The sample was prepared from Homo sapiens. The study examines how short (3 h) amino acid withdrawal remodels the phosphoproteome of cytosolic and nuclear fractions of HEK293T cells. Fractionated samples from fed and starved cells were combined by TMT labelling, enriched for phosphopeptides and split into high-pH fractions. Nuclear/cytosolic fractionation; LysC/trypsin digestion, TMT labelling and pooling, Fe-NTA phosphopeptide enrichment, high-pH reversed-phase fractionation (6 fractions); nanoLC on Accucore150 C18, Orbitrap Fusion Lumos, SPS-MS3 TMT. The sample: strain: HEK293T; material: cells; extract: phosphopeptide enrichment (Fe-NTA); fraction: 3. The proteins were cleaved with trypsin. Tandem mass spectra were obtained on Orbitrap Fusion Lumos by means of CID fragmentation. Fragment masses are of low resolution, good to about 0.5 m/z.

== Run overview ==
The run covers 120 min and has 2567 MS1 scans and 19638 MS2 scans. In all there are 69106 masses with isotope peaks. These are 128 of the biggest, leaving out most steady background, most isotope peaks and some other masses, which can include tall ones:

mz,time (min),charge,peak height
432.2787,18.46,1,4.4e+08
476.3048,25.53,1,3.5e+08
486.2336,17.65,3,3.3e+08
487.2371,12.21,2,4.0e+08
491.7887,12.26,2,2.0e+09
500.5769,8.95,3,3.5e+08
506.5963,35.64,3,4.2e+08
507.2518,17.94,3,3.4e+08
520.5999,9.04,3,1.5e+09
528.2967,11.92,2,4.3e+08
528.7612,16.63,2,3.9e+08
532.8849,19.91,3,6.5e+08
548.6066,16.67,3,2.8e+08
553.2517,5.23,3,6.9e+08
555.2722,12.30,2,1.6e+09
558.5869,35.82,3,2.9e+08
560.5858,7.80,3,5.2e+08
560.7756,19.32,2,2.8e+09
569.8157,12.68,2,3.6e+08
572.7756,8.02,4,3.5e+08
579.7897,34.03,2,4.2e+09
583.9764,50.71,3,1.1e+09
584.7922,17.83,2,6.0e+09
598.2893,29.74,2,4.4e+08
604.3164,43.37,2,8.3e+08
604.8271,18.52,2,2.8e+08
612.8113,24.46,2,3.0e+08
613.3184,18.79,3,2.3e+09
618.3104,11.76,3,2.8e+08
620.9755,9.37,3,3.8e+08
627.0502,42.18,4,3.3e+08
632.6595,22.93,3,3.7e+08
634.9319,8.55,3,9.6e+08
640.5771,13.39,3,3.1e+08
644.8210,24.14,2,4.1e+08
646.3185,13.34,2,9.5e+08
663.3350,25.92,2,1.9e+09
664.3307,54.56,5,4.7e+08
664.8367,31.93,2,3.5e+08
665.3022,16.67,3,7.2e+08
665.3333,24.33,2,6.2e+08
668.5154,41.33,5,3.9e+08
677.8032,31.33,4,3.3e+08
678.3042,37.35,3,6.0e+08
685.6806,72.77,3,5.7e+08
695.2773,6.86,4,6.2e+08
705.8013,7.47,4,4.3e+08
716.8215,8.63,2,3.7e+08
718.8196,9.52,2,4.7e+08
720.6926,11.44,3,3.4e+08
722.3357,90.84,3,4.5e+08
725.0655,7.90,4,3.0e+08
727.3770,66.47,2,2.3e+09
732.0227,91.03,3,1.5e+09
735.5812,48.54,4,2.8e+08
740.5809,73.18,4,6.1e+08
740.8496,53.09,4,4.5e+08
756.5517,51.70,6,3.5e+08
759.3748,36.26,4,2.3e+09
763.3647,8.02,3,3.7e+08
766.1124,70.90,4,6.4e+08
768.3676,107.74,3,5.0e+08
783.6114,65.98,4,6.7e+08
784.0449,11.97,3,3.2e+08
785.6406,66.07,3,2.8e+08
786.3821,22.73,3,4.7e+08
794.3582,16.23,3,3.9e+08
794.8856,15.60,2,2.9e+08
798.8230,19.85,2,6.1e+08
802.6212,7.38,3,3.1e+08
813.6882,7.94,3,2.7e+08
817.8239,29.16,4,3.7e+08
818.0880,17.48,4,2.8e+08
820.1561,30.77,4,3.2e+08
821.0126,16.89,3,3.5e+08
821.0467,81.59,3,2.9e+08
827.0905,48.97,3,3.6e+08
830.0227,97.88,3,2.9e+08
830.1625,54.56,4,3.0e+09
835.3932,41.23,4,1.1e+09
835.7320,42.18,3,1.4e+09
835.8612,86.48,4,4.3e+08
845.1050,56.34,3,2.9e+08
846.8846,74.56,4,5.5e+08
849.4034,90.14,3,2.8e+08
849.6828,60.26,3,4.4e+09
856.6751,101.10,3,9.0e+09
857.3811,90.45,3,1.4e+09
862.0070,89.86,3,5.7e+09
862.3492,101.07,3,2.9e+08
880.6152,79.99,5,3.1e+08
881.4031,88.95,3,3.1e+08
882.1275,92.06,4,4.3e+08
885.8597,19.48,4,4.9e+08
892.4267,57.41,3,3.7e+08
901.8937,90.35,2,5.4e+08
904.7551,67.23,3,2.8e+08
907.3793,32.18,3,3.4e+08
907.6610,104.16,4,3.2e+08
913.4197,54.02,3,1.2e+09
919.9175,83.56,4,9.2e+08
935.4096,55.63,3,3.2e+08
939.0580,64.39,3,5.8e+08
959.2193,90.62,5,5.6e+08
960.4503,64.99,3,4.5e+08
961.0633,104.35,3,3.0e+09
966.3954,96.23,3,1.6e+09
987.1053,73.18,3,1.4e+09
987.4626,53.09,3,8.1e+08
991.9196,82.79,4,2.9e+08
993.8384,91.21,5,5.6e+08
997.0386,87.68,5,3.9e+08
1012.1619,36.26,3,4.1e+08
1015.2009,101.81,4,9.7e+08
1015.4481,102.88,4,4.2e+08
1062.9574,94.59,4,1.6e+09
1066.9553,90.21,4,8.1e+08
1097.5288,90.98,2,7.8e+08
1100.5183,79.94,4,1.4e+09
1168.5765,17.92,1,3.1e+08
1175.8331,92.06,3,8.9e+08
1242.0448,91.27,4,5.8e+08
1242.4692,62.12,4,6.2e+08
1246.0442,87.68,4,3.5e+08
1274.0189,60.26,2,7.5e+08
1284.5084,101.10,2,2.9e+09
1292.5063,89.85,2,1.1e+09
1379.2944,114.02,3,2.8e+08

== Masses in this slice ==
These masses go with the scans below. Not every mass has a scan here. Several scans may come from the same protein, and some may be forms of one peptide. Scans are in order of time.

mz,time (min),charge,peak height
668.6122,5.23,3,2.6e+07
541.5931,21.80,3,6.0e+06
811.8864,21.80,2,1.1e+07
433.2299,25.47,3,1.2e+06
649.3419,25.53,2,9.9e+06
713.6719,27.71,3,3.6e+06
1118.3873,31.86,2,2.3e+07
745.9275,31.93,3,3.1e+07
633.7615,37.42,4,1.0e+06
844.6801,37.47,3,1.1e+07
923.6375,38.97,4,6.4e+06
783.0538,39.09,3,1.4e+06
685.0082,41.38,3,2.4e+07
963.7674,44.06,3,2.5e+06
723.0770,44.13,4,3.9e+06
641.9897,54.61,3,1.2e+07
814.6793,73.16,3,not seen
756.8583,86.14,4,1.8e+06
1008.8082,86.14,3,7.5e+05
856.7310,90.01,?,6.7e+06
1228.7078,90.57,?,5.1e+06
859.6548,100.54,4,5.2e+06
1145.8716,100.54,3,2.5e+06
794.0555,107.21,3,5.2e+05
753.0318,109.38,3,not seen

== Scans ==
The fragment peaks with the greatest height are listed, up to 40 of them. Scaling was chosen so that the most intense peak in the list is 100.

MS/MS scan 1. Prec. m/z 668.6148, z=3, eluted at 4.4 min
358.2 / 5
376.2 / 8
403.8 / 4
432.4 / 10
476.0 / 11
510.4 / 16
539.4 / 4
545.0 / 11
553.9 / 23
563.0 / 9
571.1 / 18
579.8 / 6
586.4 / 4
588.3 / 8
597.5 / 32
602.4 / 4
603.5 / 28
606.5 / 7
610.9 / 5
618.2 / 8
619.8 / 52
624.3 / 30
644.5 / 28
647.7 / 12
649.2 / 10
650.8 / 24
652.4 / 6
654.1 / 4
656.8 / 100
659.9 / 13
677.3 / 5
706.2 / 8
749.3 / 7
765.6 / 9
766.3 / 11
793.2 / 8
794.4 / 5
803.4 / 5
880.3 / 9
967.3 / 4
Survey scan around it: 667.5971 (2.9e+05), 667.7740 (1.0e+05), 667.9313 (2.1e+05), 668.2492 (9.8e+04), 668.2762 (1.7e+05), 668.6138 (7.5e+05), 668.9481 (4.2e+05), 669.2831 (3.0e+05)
Ion assignments: {"y4": 376.2, "y5": 539.4, "y6": 706.2, "y7": 793.2, "y8": 880.3, "y9": 967.3, "y11++": 571.1, "b4": 586.4, "b5": 749.3, "b10++": 563.0, "b11++": 606.5, "y4-H2O": 358.2, "b9-H2O++": 510.4, "b10-H2O++": 553.9, "b11-H2O++": 597.5}
Putative peptide: (+229.16)-NQGGYGGSSSSSS(+79.97)YGSGR
Confidence in the match: 45%
Not ruled out: (+229.16)-NQGGYGGSSSSS(+79.97)SYGSGR (prob. 15%); (+229.16)-NQGGYGGSSSSSSY(+79.97)GSGR (prob. 10%); (+229.16)-NQGGYGGSSSSSSYGS(+79.97)GR (prob. 10%)
The doubt is over which residue is modified.

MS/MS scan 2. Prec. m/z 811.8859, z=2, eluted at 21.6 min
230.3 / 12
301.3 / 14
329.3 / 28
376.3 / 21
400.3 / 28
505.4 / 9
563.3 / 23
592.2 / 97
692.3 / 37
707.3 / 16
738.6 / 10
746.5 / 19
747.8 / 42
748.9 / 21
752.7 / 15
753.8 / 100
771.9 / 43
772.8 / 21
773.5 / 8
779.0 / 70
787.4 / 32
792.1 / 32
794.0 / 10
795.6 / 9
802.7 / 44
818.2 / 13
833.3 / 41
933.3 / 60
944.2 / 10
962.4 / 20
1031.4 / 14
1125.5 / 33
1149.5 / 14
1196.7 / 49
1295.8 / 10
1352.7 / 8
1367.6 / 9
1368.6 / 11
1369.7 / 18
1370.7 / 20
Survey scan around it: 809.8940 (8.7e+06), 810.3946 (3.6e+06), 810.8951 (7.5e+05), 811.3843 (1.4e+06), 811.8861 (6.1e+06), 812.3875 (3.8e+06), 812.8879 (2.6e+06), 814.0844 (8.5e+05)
Ion assignments: {"y1": 376.3, "y2": 505.4, "y3": 592.2, "y4": 707.3, "b1": 329.3, "b2": 400.3, "b3": 563.3, "b4": 692.3, "b7": 1031.4, "y6-H3PO4": 833.3, "y7-H3PO4": 962.4, "y8-H3PO4": 1125.5, "y9-H3PO4": 1196.7, "b6-H3PO4": 818.2, "b7-H3PO4": 933.3, "b9-H3PO4": 1149.5, "a1": 301.3, "p-H2O++": 802.7}
Putative peptide: (+229.16)-VAYEGS(+79.97)DSEK(+229.16)
Confidence in the match: 99%

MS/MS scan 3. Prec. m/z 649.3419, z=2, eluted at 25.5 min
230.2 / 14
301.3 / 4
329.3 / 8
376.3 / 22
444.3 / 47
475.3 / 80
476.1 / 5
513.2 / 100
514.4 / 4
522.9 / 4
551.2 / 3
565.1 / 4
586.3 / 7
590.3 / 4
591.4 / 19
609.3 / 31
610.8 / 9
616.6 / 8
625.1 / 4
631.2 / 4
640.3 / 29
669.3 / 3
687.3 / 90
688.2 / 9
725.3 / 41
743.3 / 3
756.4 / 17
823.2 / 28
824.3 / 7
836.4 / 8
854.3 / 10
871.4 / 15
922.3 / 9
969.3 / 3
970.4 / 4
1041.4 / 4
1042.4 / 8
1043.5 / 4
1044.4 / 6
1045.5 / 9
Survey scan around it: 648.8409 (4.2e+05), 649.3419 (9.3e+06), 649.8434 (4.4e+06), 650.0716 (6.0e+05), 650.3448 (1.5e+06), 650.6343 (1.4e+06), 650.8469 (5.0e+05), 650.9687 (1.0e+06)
Ion assignments: {"y1": 376.3, "y2": 475.3, "y3": 590.3, "y4": 687.3, "y5": 854.3, "y6": 969.3, "b1": 329.3, "b2": 444.3, "b5": 823.2, "b6": 922.3, "y4-H2O": 669.3, "y5-H3PO4": 756.4, "y5-H2O": 836.4, "y6-H3PO4": 871.4, "b3-H3PO4": 513.2, "b5-H3PO4": 725.3, "a1": 301.3, "p-H2O++": 640.3, "b3-H3PO4 isotope": 514.4, "y4 isotope": 688.2}
Putative peptide: (+229.16)-VDS(+79.97)PDVK(+229.16)
Confidence in the match: 99%

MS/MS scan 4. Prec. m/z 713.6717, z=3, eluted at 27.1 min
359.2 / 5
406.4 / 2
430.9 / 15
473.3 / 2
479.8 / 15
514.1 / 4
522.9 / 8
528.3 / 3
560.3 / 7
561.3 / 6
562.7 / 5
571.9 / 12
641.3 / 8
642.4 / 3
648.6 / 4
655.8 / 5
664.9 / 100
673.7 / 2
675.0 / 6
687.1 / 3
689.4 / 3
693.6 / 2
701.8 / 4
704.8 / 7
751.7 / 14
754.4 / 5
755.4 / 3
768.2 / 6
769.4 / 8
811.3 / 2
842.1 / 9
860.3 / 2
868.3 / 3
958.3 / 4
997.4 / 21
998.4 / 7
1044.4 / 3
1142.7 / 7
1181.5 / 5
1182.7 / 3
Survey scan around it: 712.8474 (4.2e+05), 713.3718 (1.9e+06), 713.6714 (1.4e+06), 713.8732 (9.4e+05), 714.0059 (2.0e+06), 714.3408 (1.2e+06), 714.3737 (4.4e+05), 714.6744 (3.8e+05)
Ion assignments: {"y8": 958.3, "y8++": 479.8, "y10++": 571.9, "y12++": 664.9, "b5": 641.3, "b6": 754.4, "b7": 811.3, "b8": 868.3, "b9": 997.4, "b11": 1181.5, "y8-H3PO4": 860.3, "y8-H3PO4++": 430.9, "y10-H3PO4": 1044.4, "y12-H2O++": 655.8, "y10-H3PO4++ or y9++": 522.9, "b16-H3PO4++ or y18-H3PO4++": 842.1, "b5 isotope": 642.4, "b6 isotope": 755.4, "b9 isotope": 998.4}
Putative peptide: (+229.16)-EGPGALGGEPSPPTHS(+79.97)PSR
Confidence in the match: 75%
Not ruled out: (+229.16)-EGPGALGGEPSPPTHSPS(+79.97)R (prob. 15%); (+229.16)-EGPGALGGEPSPPT(+79.97)HSPSR (prob. 5%)
The doubt is over which residue is modified.

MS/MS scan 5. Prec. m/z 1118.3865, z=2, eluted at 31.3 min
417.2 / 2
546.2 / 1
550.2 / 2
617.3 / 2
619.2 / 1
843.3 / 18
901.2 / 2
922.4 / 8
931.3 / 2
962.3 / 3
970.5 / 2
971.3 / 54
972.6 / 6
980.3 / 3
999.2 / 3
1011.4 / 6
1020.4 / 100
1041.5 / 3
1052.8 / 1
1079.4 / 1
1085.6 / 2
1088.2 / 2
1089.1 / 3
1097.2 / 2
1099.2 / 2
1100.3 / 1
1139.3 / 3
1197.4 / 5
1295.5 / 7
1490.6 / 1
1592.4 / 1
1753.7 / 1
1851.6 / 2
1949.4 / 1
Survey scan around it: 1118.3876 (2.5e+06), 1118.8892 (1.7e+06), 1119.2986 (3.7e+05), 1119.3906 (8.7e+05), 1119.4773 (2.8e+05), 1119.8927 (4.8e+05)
Ion assignments: {"y3": 417.2, "y4": 546.2, "y5": 617.3, "y7": 843.3, "y9": 1139.3, "b7": 1097.2, "y9-H3PO4": 1041.5, "y12-H3PO4": 1490.6, "y15-H3PO4": 1851.6, "b4-H3PO4": 550.2, "b7-H3PO4": 999.2, "b12-H3PO4": 1592.4}
Putative peptide: (+229.16)-GPPS(+79.97)S(+79.97)S(+79.97)DS(+79.97)EPEAELER
Confidence in the match: 95%

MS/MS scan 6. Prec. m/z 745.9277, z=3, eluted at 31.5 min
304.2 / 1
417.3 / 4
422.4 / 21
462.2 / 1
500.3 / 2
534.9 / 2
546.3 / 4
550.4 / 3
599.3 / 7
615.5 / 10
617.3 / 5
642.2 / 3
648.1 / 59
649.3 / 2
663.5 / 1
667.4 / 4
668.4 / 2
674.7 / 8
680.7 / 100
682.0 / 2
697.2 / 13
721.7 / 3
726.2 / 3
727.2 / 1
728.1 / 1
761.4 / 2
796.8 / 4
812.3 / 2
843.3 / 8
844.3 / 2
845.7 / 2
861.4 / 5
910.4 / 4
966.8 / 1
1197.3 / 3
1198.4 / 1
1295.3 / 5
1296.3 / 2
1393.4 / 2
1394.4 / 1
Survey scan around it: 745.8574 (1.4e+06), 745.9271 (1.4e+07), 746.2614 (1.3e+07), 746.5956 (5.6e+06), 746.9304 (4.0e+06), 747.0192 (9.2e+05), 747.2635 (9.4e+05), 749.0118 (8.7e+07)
Same neutral mass as scan 5, in a different charge state and at about the same time. The peaks in common include scan 5's y3, y4, y5 and y7.
Ion assignments: {"y3": 417.3, "y4": 546.3, "y5": 617.3, "y7": 843.3, "y7++": 422.4, "b9": 1393.4, "b13++": 910.4, "y5-H2O": 599.3, "b4-H3PO4": 550.4, "b9-H3PO4": 1295.3, "b11-H3PO4++": 761.4, "b12-H3PO4++": 796.8, "b13-H3PO4++": 861.4, "b4 or b9-H3PO4++": 648.1, "b9++ or b10-H3PO4++": 697.2, "y7 isotope": 844.3, "b9-H3PO4 isotope": 1296.3, "b9 isotope": 1394.4}
Putative peptide: (+229.16)-GPPS(+79.97)S(+79.97)S(+79.97)DS(+79.97)EPEAELER
Confidence in the match: 80%

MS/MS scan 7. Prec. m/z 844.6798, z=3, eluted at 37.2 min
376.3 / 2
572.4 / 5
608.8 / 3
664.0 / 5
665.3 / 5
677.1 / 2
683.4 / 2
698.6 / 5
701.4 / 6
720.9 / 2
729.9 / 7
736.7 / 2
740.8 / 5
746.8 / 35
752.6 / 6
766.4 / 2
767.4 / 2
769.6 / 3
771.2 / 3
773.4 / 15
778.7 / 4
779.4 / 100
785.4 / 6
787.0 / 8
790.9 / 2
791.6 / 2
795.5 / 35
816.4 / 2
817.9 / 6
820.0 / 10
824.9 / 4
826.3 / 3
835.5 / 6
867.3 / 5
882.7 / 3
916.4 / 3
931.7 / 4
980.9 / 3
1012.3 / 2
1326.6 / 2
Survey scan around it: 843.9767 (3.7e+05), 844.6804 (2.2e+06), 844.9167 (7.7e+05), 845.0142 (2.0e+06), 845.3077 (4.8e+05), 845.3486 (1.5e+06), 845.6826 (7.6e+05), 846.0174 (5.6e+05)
Ion assignments: {"y1": 376.3, "y3": 572.4, "y4": 701.4, "y5": 816.4, "y8++": 608.8, "y10++": 729.9, "b14++": 916.4, "y4-H2O": 683.4, "b12-H3PO4++": 752.6, "b14-H3PO4++": 867.3}
Putative peptide: (+229.16)-GS(+79.97)GGS(+79.97)S(+79.97)GDELREDDEPVK(+229.16)
Confidence in the match: 85%

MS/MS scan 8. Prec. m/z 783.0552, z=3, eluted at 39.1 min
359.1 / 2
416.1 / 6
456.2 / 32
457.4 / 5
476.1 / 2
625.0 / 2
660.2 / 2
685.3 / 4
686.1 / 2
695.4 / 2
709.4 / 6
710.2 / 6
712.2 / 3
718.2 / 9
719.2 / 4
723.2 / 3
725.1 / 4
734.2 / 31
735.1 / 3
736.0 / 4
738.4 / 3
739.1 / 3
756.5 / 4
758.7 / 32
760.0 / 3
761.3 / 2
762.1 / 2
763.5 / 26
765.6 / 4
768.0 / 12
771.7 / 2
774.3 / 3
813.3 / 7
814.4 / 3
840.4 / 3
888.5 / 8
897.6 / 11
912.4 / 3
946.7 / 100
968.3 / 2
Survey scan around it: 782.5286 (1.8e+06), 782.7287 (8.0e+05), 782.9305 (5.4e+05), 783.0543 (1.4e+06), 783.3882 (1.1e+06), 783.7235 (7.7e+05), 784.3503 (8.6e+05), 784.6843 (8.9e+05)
Ion assignments: {"y3": 359.1, "y4": 456.2, "y5": 813.3, "y6": 912.4, "y11++": 763.5, "b11++": 718.2, "b12++": 768.0, "b13++": 946.7, "b16+++": 734.2, "b12-H2O++": 758.7, "b13-H3PO4++": 897.6, "y4 isotope": 457.4, "y5 isotope": 814.4}
Putative peptide: (+229.16)-AVHGVEETS(+79.97)SEVK(+229.16)PPNE
Confidence in the match: 40%
Not ruled out: (+229.16)-AVHGVEETSS(+79.97)EVK(+229.16)PPNE (prob. 35%); (+229.16)-AVHGVEET(+79.97)SSEVK(+229.16)PPNE (prob. 15%)
The doubt is over which residue is modified.

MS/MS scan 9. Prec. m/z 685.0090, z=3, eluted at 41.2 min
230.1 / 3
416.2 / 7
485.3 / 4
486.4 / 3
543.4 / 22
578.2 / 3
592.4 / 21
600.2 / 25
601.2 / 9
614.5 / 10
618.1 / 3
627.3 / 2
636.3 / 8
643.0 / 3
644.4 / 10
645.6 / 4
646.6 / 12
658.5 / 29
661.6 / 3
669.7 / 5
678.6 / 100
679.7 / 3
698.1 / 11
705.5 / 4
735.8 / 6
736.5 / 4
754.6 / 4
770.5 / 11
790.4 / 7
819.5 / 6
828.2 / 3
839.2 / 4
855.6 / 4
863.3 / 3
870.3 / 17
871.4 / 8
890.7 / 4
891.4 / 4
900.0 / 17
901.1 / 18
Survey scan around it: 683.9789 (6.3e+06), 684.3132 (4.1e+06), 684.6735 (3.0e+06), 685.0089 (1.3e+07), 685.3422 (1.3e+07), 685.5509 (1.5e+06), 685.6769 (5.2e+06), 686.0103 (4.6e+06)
Ion assignments: {"y6": 644.4, "y8": 870.3, "y9++": 614.5, "y11++": 678.6, "y12++": 735.8, "y13++": 819.5, "b2": 416.2, "b4": 698.1, "b7++": 592.4, "y6-NH3": 627.3, "y13-H3PO4++": 770.5, "b4-H3PO4": 600.2, "b7-H3PO4++": 543.4, "b11-H3PO4++": 754.6, "b13-H3PO4++": 855.6, "b4-H3PO4 isotope": 601.2, "y6 isotope": 645.6, "y8 isotope": 871.4}
Putative peptide: (+229.16)-ADS(+79.97)DGAK(+229.16)PEPVAMAR
Confidence in the match: 99%

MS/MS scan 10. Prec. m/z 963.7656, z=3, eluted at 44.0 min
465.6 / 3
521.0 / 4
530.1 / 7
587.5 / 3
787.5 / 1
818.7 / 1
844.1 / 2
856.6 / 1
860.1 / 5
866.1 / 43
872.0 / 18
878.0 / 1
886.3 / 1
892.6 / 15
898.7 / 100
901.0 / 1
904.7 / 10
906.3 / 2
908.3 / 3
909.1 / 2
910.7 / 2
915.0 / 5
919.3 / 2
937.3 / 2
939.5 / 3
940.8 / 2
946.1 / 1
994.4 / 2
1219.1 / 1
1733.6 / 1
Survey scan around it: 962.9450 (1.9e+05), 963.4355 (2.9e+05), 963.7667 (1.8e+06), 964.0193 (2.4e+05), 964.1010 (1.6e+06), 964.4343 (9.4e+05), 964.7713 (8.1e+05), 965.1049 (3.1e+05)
Ion assignments: {"y4++": 465.6, "y5++": 530.1, "y6++": 587.5, "y10++": 844.1, "b14-H3PO4": 1733.6}
Putative peptide: (+229.16)-GS(+79.97)GGS(+79.97)S(+79.97)GDELREDDEPVK(+229.16)K(+229.16)
Confidence in the match: 85%

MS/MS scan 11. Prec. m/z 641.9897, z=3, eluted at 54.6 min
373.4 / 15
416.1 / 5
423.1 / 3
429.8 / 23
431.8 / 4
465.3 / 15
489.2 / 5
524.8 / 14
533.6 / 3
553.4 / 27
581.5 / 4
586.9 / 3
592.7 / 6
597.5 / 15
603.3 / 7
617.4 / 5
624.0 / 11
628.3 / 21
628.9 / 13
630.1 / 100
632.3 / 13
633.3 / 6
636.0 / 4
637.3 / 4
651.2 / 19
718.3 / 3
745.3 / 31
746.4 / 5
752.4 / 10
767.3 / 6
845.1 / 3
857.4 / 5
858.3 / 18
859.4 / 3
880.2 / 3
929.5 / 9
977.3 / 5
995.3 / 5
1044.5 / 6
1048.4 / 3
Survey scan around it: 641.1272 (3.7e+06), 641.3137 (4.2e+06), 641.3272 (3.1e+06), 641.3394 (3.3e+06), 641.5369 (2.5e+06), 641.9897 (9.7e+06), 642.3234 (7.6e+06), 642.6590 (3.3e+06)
Ion assignments: {"y5": 651.2, "y6": 752.4, "y7": 880.2, "y8": 995.3, "y9++": 533.6, "b4": 632.3, "b5": 745.3, "b6": 858.3, "b6++": 429.8, "b7": 929.5, "b7++": 465.3, "b8": 1044.5, "b9++": 586.9, "b10++": 637.3, "y5-H3PO4": 553.4, "y9-H2O": 1048.4, "y9-H2O++": 524.8, "b10-H2O++": 628.3, "b12-H2O++": 767.3, "y3 or b5++": 373.4, "b5 isotope": 746.4, "b6 isotope": 859.4}
Putative peptide: (+229.16)-TDSVIIADQTPT(+79.97)PTR
Confidence in the match: 80%
Not ruled out: (+229.16)-TDSVIIADQTPTPT(+79.97)R (prob. 15%)
The doubt is over which residue is modified.

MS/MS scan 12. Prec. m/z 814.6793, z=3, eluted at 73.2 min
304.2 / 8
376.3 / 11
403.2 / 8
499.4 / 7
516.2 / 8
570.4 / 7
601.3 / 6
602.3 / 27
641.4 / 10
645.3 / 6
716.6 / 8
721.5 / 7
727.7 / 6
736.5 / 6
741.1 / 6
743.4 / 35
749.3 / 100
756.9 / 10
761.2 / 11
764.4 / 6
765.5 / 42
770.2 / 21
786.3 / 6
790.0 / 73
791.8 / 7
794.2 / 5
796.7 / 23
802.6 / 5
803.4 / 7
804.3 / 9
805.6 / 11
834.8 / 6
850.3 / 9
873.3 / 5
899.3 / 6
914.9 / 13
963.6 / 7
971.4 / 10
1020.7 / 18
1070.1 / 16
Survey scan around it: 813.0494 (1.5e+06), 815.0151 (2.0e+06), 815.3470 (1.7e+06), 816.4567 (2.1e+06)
Ion assignments: {"y2": 304.2, "y3": 403.2, "y4": 516.2, "y5": 645.3, "y12++": 736.5, "b3": 499.4, "b4": 570.4, "b5": 641.4, "b6": 804.3, "b12++": 770.2, "b13++": 834.8, "b14++": 899.3, "b17++": 1070.1, "y10-H3PO4++": 601.3, "b12-H3PO4++": 721.5, "b12-H2O++": 761.2, "b14-H3PO4++": 850.3, "b15-H3PO4++": 914.9, "b7 or b16-H3PO4++": 971.4, "b16++ or b17-H3PO4++": 1020.7}
Putative peptide: (+229.16)-GLVAAYS(+79.97)GDS(+79.97)DNEEELVER
Confidence in the match: 90%
Not ruled out: (+229.16)-GLVAAY(+79.97)SGDS(+79.97)DNEEELVER (prob. 5%)
The doubt is over which residue is modified.

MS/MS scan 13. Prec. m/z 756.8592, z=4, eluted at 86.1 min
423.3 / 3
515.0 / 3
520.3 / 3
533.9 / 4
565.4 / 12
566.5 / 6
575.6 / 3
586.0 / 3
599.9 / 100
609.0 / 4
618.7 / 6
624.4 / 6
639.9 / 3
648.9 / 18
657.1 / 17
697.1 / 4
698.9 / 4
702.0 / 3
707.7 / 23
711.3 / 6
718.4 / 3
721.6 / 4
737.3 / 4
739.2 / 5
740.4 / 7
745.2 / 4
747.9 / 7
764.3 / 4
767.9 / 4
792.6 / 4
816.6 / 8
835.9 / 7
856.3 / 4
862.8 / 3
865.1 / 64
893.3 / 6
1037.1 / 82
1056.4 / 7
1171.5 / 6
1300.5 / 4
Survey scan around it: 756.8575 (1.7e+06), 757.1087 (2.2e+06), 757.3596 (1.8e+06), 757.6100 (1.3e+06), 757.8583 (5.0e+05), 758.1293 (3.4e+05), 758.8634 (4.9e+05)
Ion assignments: {"y4": 520.3, "y6": 764.3, "y7": 893.3, "y8": 1056.4, "y9": 1171.5, "y10": 1300.5, "y12++": 767.9, "y14++": 865.1, "b8++": 565.4, "b9++": 648.9, "b15+++": 657.1, "b9-H3PO4++": 599.9}
Putative peptide: (+229.16)-ISESVLRDS(+79.97)PPPHEDYEDEVFVR
Confidence in the match: 90%

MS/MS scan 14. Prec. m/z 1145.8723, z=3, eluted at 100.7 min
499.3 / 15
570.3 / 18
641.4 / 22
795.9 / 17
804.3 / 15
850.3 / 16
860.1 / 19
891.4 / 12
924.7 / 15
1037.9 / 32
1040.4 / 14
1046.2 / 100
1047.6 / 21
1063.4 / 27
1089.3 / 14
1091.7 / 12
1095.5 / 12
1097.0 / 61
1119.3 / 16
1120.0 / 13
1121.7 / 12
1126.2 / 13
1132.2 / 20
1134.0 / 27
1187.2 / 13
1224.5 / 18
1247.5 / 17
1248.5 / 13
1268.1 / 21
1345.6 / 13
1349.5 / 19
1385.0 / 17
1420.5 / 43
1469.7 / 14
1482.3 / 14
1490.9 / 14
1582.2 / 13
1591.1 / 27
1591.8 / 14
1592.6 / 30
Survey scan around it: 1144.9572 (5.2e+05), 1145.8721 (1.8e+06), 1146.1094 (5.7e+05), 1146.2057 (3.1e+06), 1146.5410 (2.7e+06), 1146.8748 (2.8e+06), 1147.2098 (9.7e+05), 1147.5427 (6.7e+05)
Against scan 12, the neutral mass is about 993.58 Da heavier. Shared peaks include that scan's b3, b4, b5 and b6.
Ion assignments: {"y5": 850.3, "y12++": 860.1, "y13++": 924.7, "y15++": 1046.2, "y17++": 1187.2, "b3": 499.3, "b4": 570.3, "b5": 641.4, "b6": 804.3, "b7": 891.4, "b9": 1063.4, "b11": 1345.6, "y23-H3PO4++": 1420.5, "b11-H3PO4": 1247.5}
Putative peptide: (+229.16)-GLVAAYSGDS(+79.97)DNEEELVERLESEEEK(+229.16)
Confidence in the match: 85%
Not ruled out: (+229.16)-GLVAAYS(+79.97)GDSDNEEELVERLESEEEK(+229.16) (prob. 10%)
The doubt is over which residue is modified.

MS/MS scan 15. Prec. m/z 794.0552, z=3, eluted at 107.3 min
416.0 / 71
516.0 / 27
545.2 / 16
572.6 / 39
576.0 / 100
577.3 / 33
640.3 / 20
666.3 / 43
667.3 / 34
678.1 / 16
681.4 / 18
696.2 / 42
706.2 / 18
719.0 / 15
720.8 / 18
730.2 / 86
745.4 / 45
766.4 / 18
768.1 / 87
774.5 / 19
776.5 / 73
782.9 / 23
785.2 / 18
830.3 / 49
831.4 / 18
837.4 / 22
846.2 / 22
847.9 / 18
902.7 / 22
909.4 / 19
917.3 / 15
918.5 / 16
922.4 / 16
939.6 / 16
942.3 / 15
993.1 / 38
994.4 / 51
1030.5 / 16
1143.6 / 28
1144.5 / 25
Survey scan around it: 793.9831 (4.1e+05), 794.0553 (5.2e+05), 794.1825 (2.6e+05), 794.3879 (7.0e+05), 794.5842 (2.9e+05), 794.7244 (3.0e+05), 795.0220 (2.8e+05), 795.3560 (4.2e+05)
Ion assignments: {"y3": 577.3, "y6": 830.3, "y6++": 416.0, "y12++": 768.1, "y15++": 918.5, "b4": 545.2, "b7": 846.2, "b10": 1143.6, "b10++": 572.6, "b16++": 902.7, "y17-H2O++": 1030.5, "y6 isotope": 831.4, "b10 isotope": 1144.5}
Putative peptide: (+42.01)-MEELDGEPTVT(+79.97)LIPGVNSK(+229.16)
Confidence in the match: 70%
Not ruled out: (+42.01)-MEELDGEPT(+79.97)VTLIPGVNSK(+229.16) (prob. 20%)
The doubt is over which residue is modified.

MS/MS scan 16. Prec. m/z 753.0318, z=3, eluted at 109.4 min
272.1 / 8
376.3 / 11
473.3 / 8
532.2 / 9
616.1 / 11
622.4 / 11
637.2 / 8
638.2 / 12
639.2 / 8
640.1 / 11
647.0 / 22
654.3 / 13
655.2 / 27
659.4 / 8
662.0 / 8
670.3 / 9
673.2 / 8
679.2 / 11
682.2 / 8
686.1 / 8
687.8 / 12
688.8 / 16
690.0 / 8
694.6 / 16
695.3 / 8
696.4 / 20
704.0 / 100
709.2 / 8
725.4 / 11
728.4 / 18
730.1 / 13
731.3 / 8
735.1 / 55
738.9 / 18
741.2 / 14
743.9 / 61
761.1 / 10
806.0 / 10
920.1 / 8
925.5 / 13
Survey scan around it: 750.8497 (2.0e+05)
Ion assignments: {"y2": 272.1, "y4": 532.2, "b12++": 806.0, "b14++": 920.1}
Putative peptide: (+229.16)-IEESITEDLS(+79.97)LADLM(+15.99)PR
Confidence in the match: 60%
Not ruled out: (+229.16)-IEES(+79.97)ITEDLSLADLM(+15.99)PR (prob. 20%); (+229.16)-IEESIT(+79.97)EDLSLADLM(+15.99)PR (prob. 10%)
The doubt is over which residue is modified.

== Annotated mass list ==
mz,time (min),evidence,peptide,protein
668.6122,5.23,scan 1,(+229.16)-NQGGYGGSSSSSS(+79.97)YGSGR (site uncertain),HNRNPA1 (or a close relative)
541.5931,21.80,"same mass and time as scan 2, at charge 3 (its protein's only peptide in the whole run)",(+229.16)-VAYEGS(+79.97)DSEK(+229.16),NTHL1 (rests on one peptide)
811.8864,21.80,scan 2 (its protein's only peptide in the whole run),(+229.16)-VAYEGS(+79.97)DSEK(+229.16),NTHL1 (rests on one peptide)
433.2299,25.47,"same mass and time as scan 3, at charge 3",(+229.16)-VDS(+79.97)PDVK(+229.16),HDGFL2
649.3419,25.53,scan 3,(+229.16)-VDS(+79.97)PDVK(+229.16),HDGFL2
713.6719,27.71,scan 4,(+229.16)-EGPGALGGEPSPPTHS(+79.97)PSR (site uncertain),KRBA1
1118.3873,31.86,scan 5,(+229.16)-GPPS(+79.97)S(+79.97)S(+79.97)DS(+79.97)EPEAELER,HDGFL2
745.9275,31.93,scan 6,(+229.16)-GPPS(+79.97)S(+79.97)S(+79.97)DS(+79.97)EPEAELER (uncertain),"HDGFL2, if the peptide is right"
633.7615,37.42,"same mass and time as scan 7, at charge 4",(+229.16)-GS(+79.97)GGS(+79.97)S(+79.97)GDELREDDEPVK(+229.16),HDGFL2
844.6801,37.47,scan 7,(+229.16)-GS(+79.97)GGS(+79.97)S(+79.97)GDELREDDEPVK(+229.16),HDGFL2
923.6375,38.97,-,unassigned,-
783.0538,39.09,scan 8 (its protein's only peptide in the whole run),(+229.16)-AVHGVEETS(+79.97)SEVK(+229.16)PPNE (site uncertain),C5orf24 (rests on one peptide)
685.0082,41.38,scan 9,(+229.16)-ADS(+79.97)DGAK(+229.16)PEPVAMAR,HDGFL2
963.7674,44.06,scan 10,(+229.16)-GS(+79.97)GGS(+79.97)S(+79.97)GDELREDDEPVK(+229.16)K(+229.16),HDGFL2
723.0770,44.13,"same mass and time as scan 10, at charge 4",(+229.16)-GS(+79.97)GGS(+79.97)S(+79.97)GDELREDDEPVK(+229.16)K(+229.16),HDGFL2
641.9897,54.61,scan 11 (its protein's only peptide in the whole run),(+229.16)-TDSVIIADQTPT(+79.97)PTR (site uncertain),ATF7 (rests on one peptide)
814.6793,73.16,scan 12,(+229.16)-GLVAAYS(+79.97)GDS(+79.97)DNEEELVER (site uncertain),RBM5
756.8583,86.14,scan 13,(+229.16)-ISESVLRDS(+79.97)PPPHEDYEDEVFVR,SHROOM3
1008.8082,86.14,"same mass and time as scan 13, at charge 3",(+229.16)-ISESVLRDS(+79.97)PPPHEDYEDEVFVR,SHROOM3
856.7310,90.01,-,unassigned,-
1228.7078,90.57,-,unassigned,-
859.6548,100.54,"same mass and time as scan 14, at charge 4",(+229.16)-GLVAAYSGDS(+79.97)DNEEELVERLESEEEK(+229.16) (site uncertain),RBM5
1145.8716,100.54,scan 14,(+229.16)-GLVAAYSGDS(+79.97)DNEEELVERLESEEEK(+229.16) (site uncertain),RBM5
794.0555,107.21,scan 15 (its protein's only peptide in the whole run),(+42.01)-MEELDGEPTVT(+79.97)LIPGVNSK(+229.16) (site uncertain),NUP85 (rests on one peptide)
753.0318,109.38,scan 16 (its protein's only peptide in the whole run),(+229.16)-IEESITEDLS(+79.97)LADLM(+15.99)PR (site uncertain),MTREX (rests on one peptide)

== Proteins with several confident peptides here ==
- Scans 3, 5, 7, 9 and 10: 5 peptides of Hepatoma-derived growth factor-related protein 2 (HDGFL2, Q7Z4V5). These scans cover residues 238-252, 365-383, 392-407 and 488-494 of its 671 residues. Scan 6 may belong here too.
- Scans 12 and 14: 2 peptides of RNA-binding protein 5 (RBM5, P52756). These scans cover residues 615-640 of its 815 residues.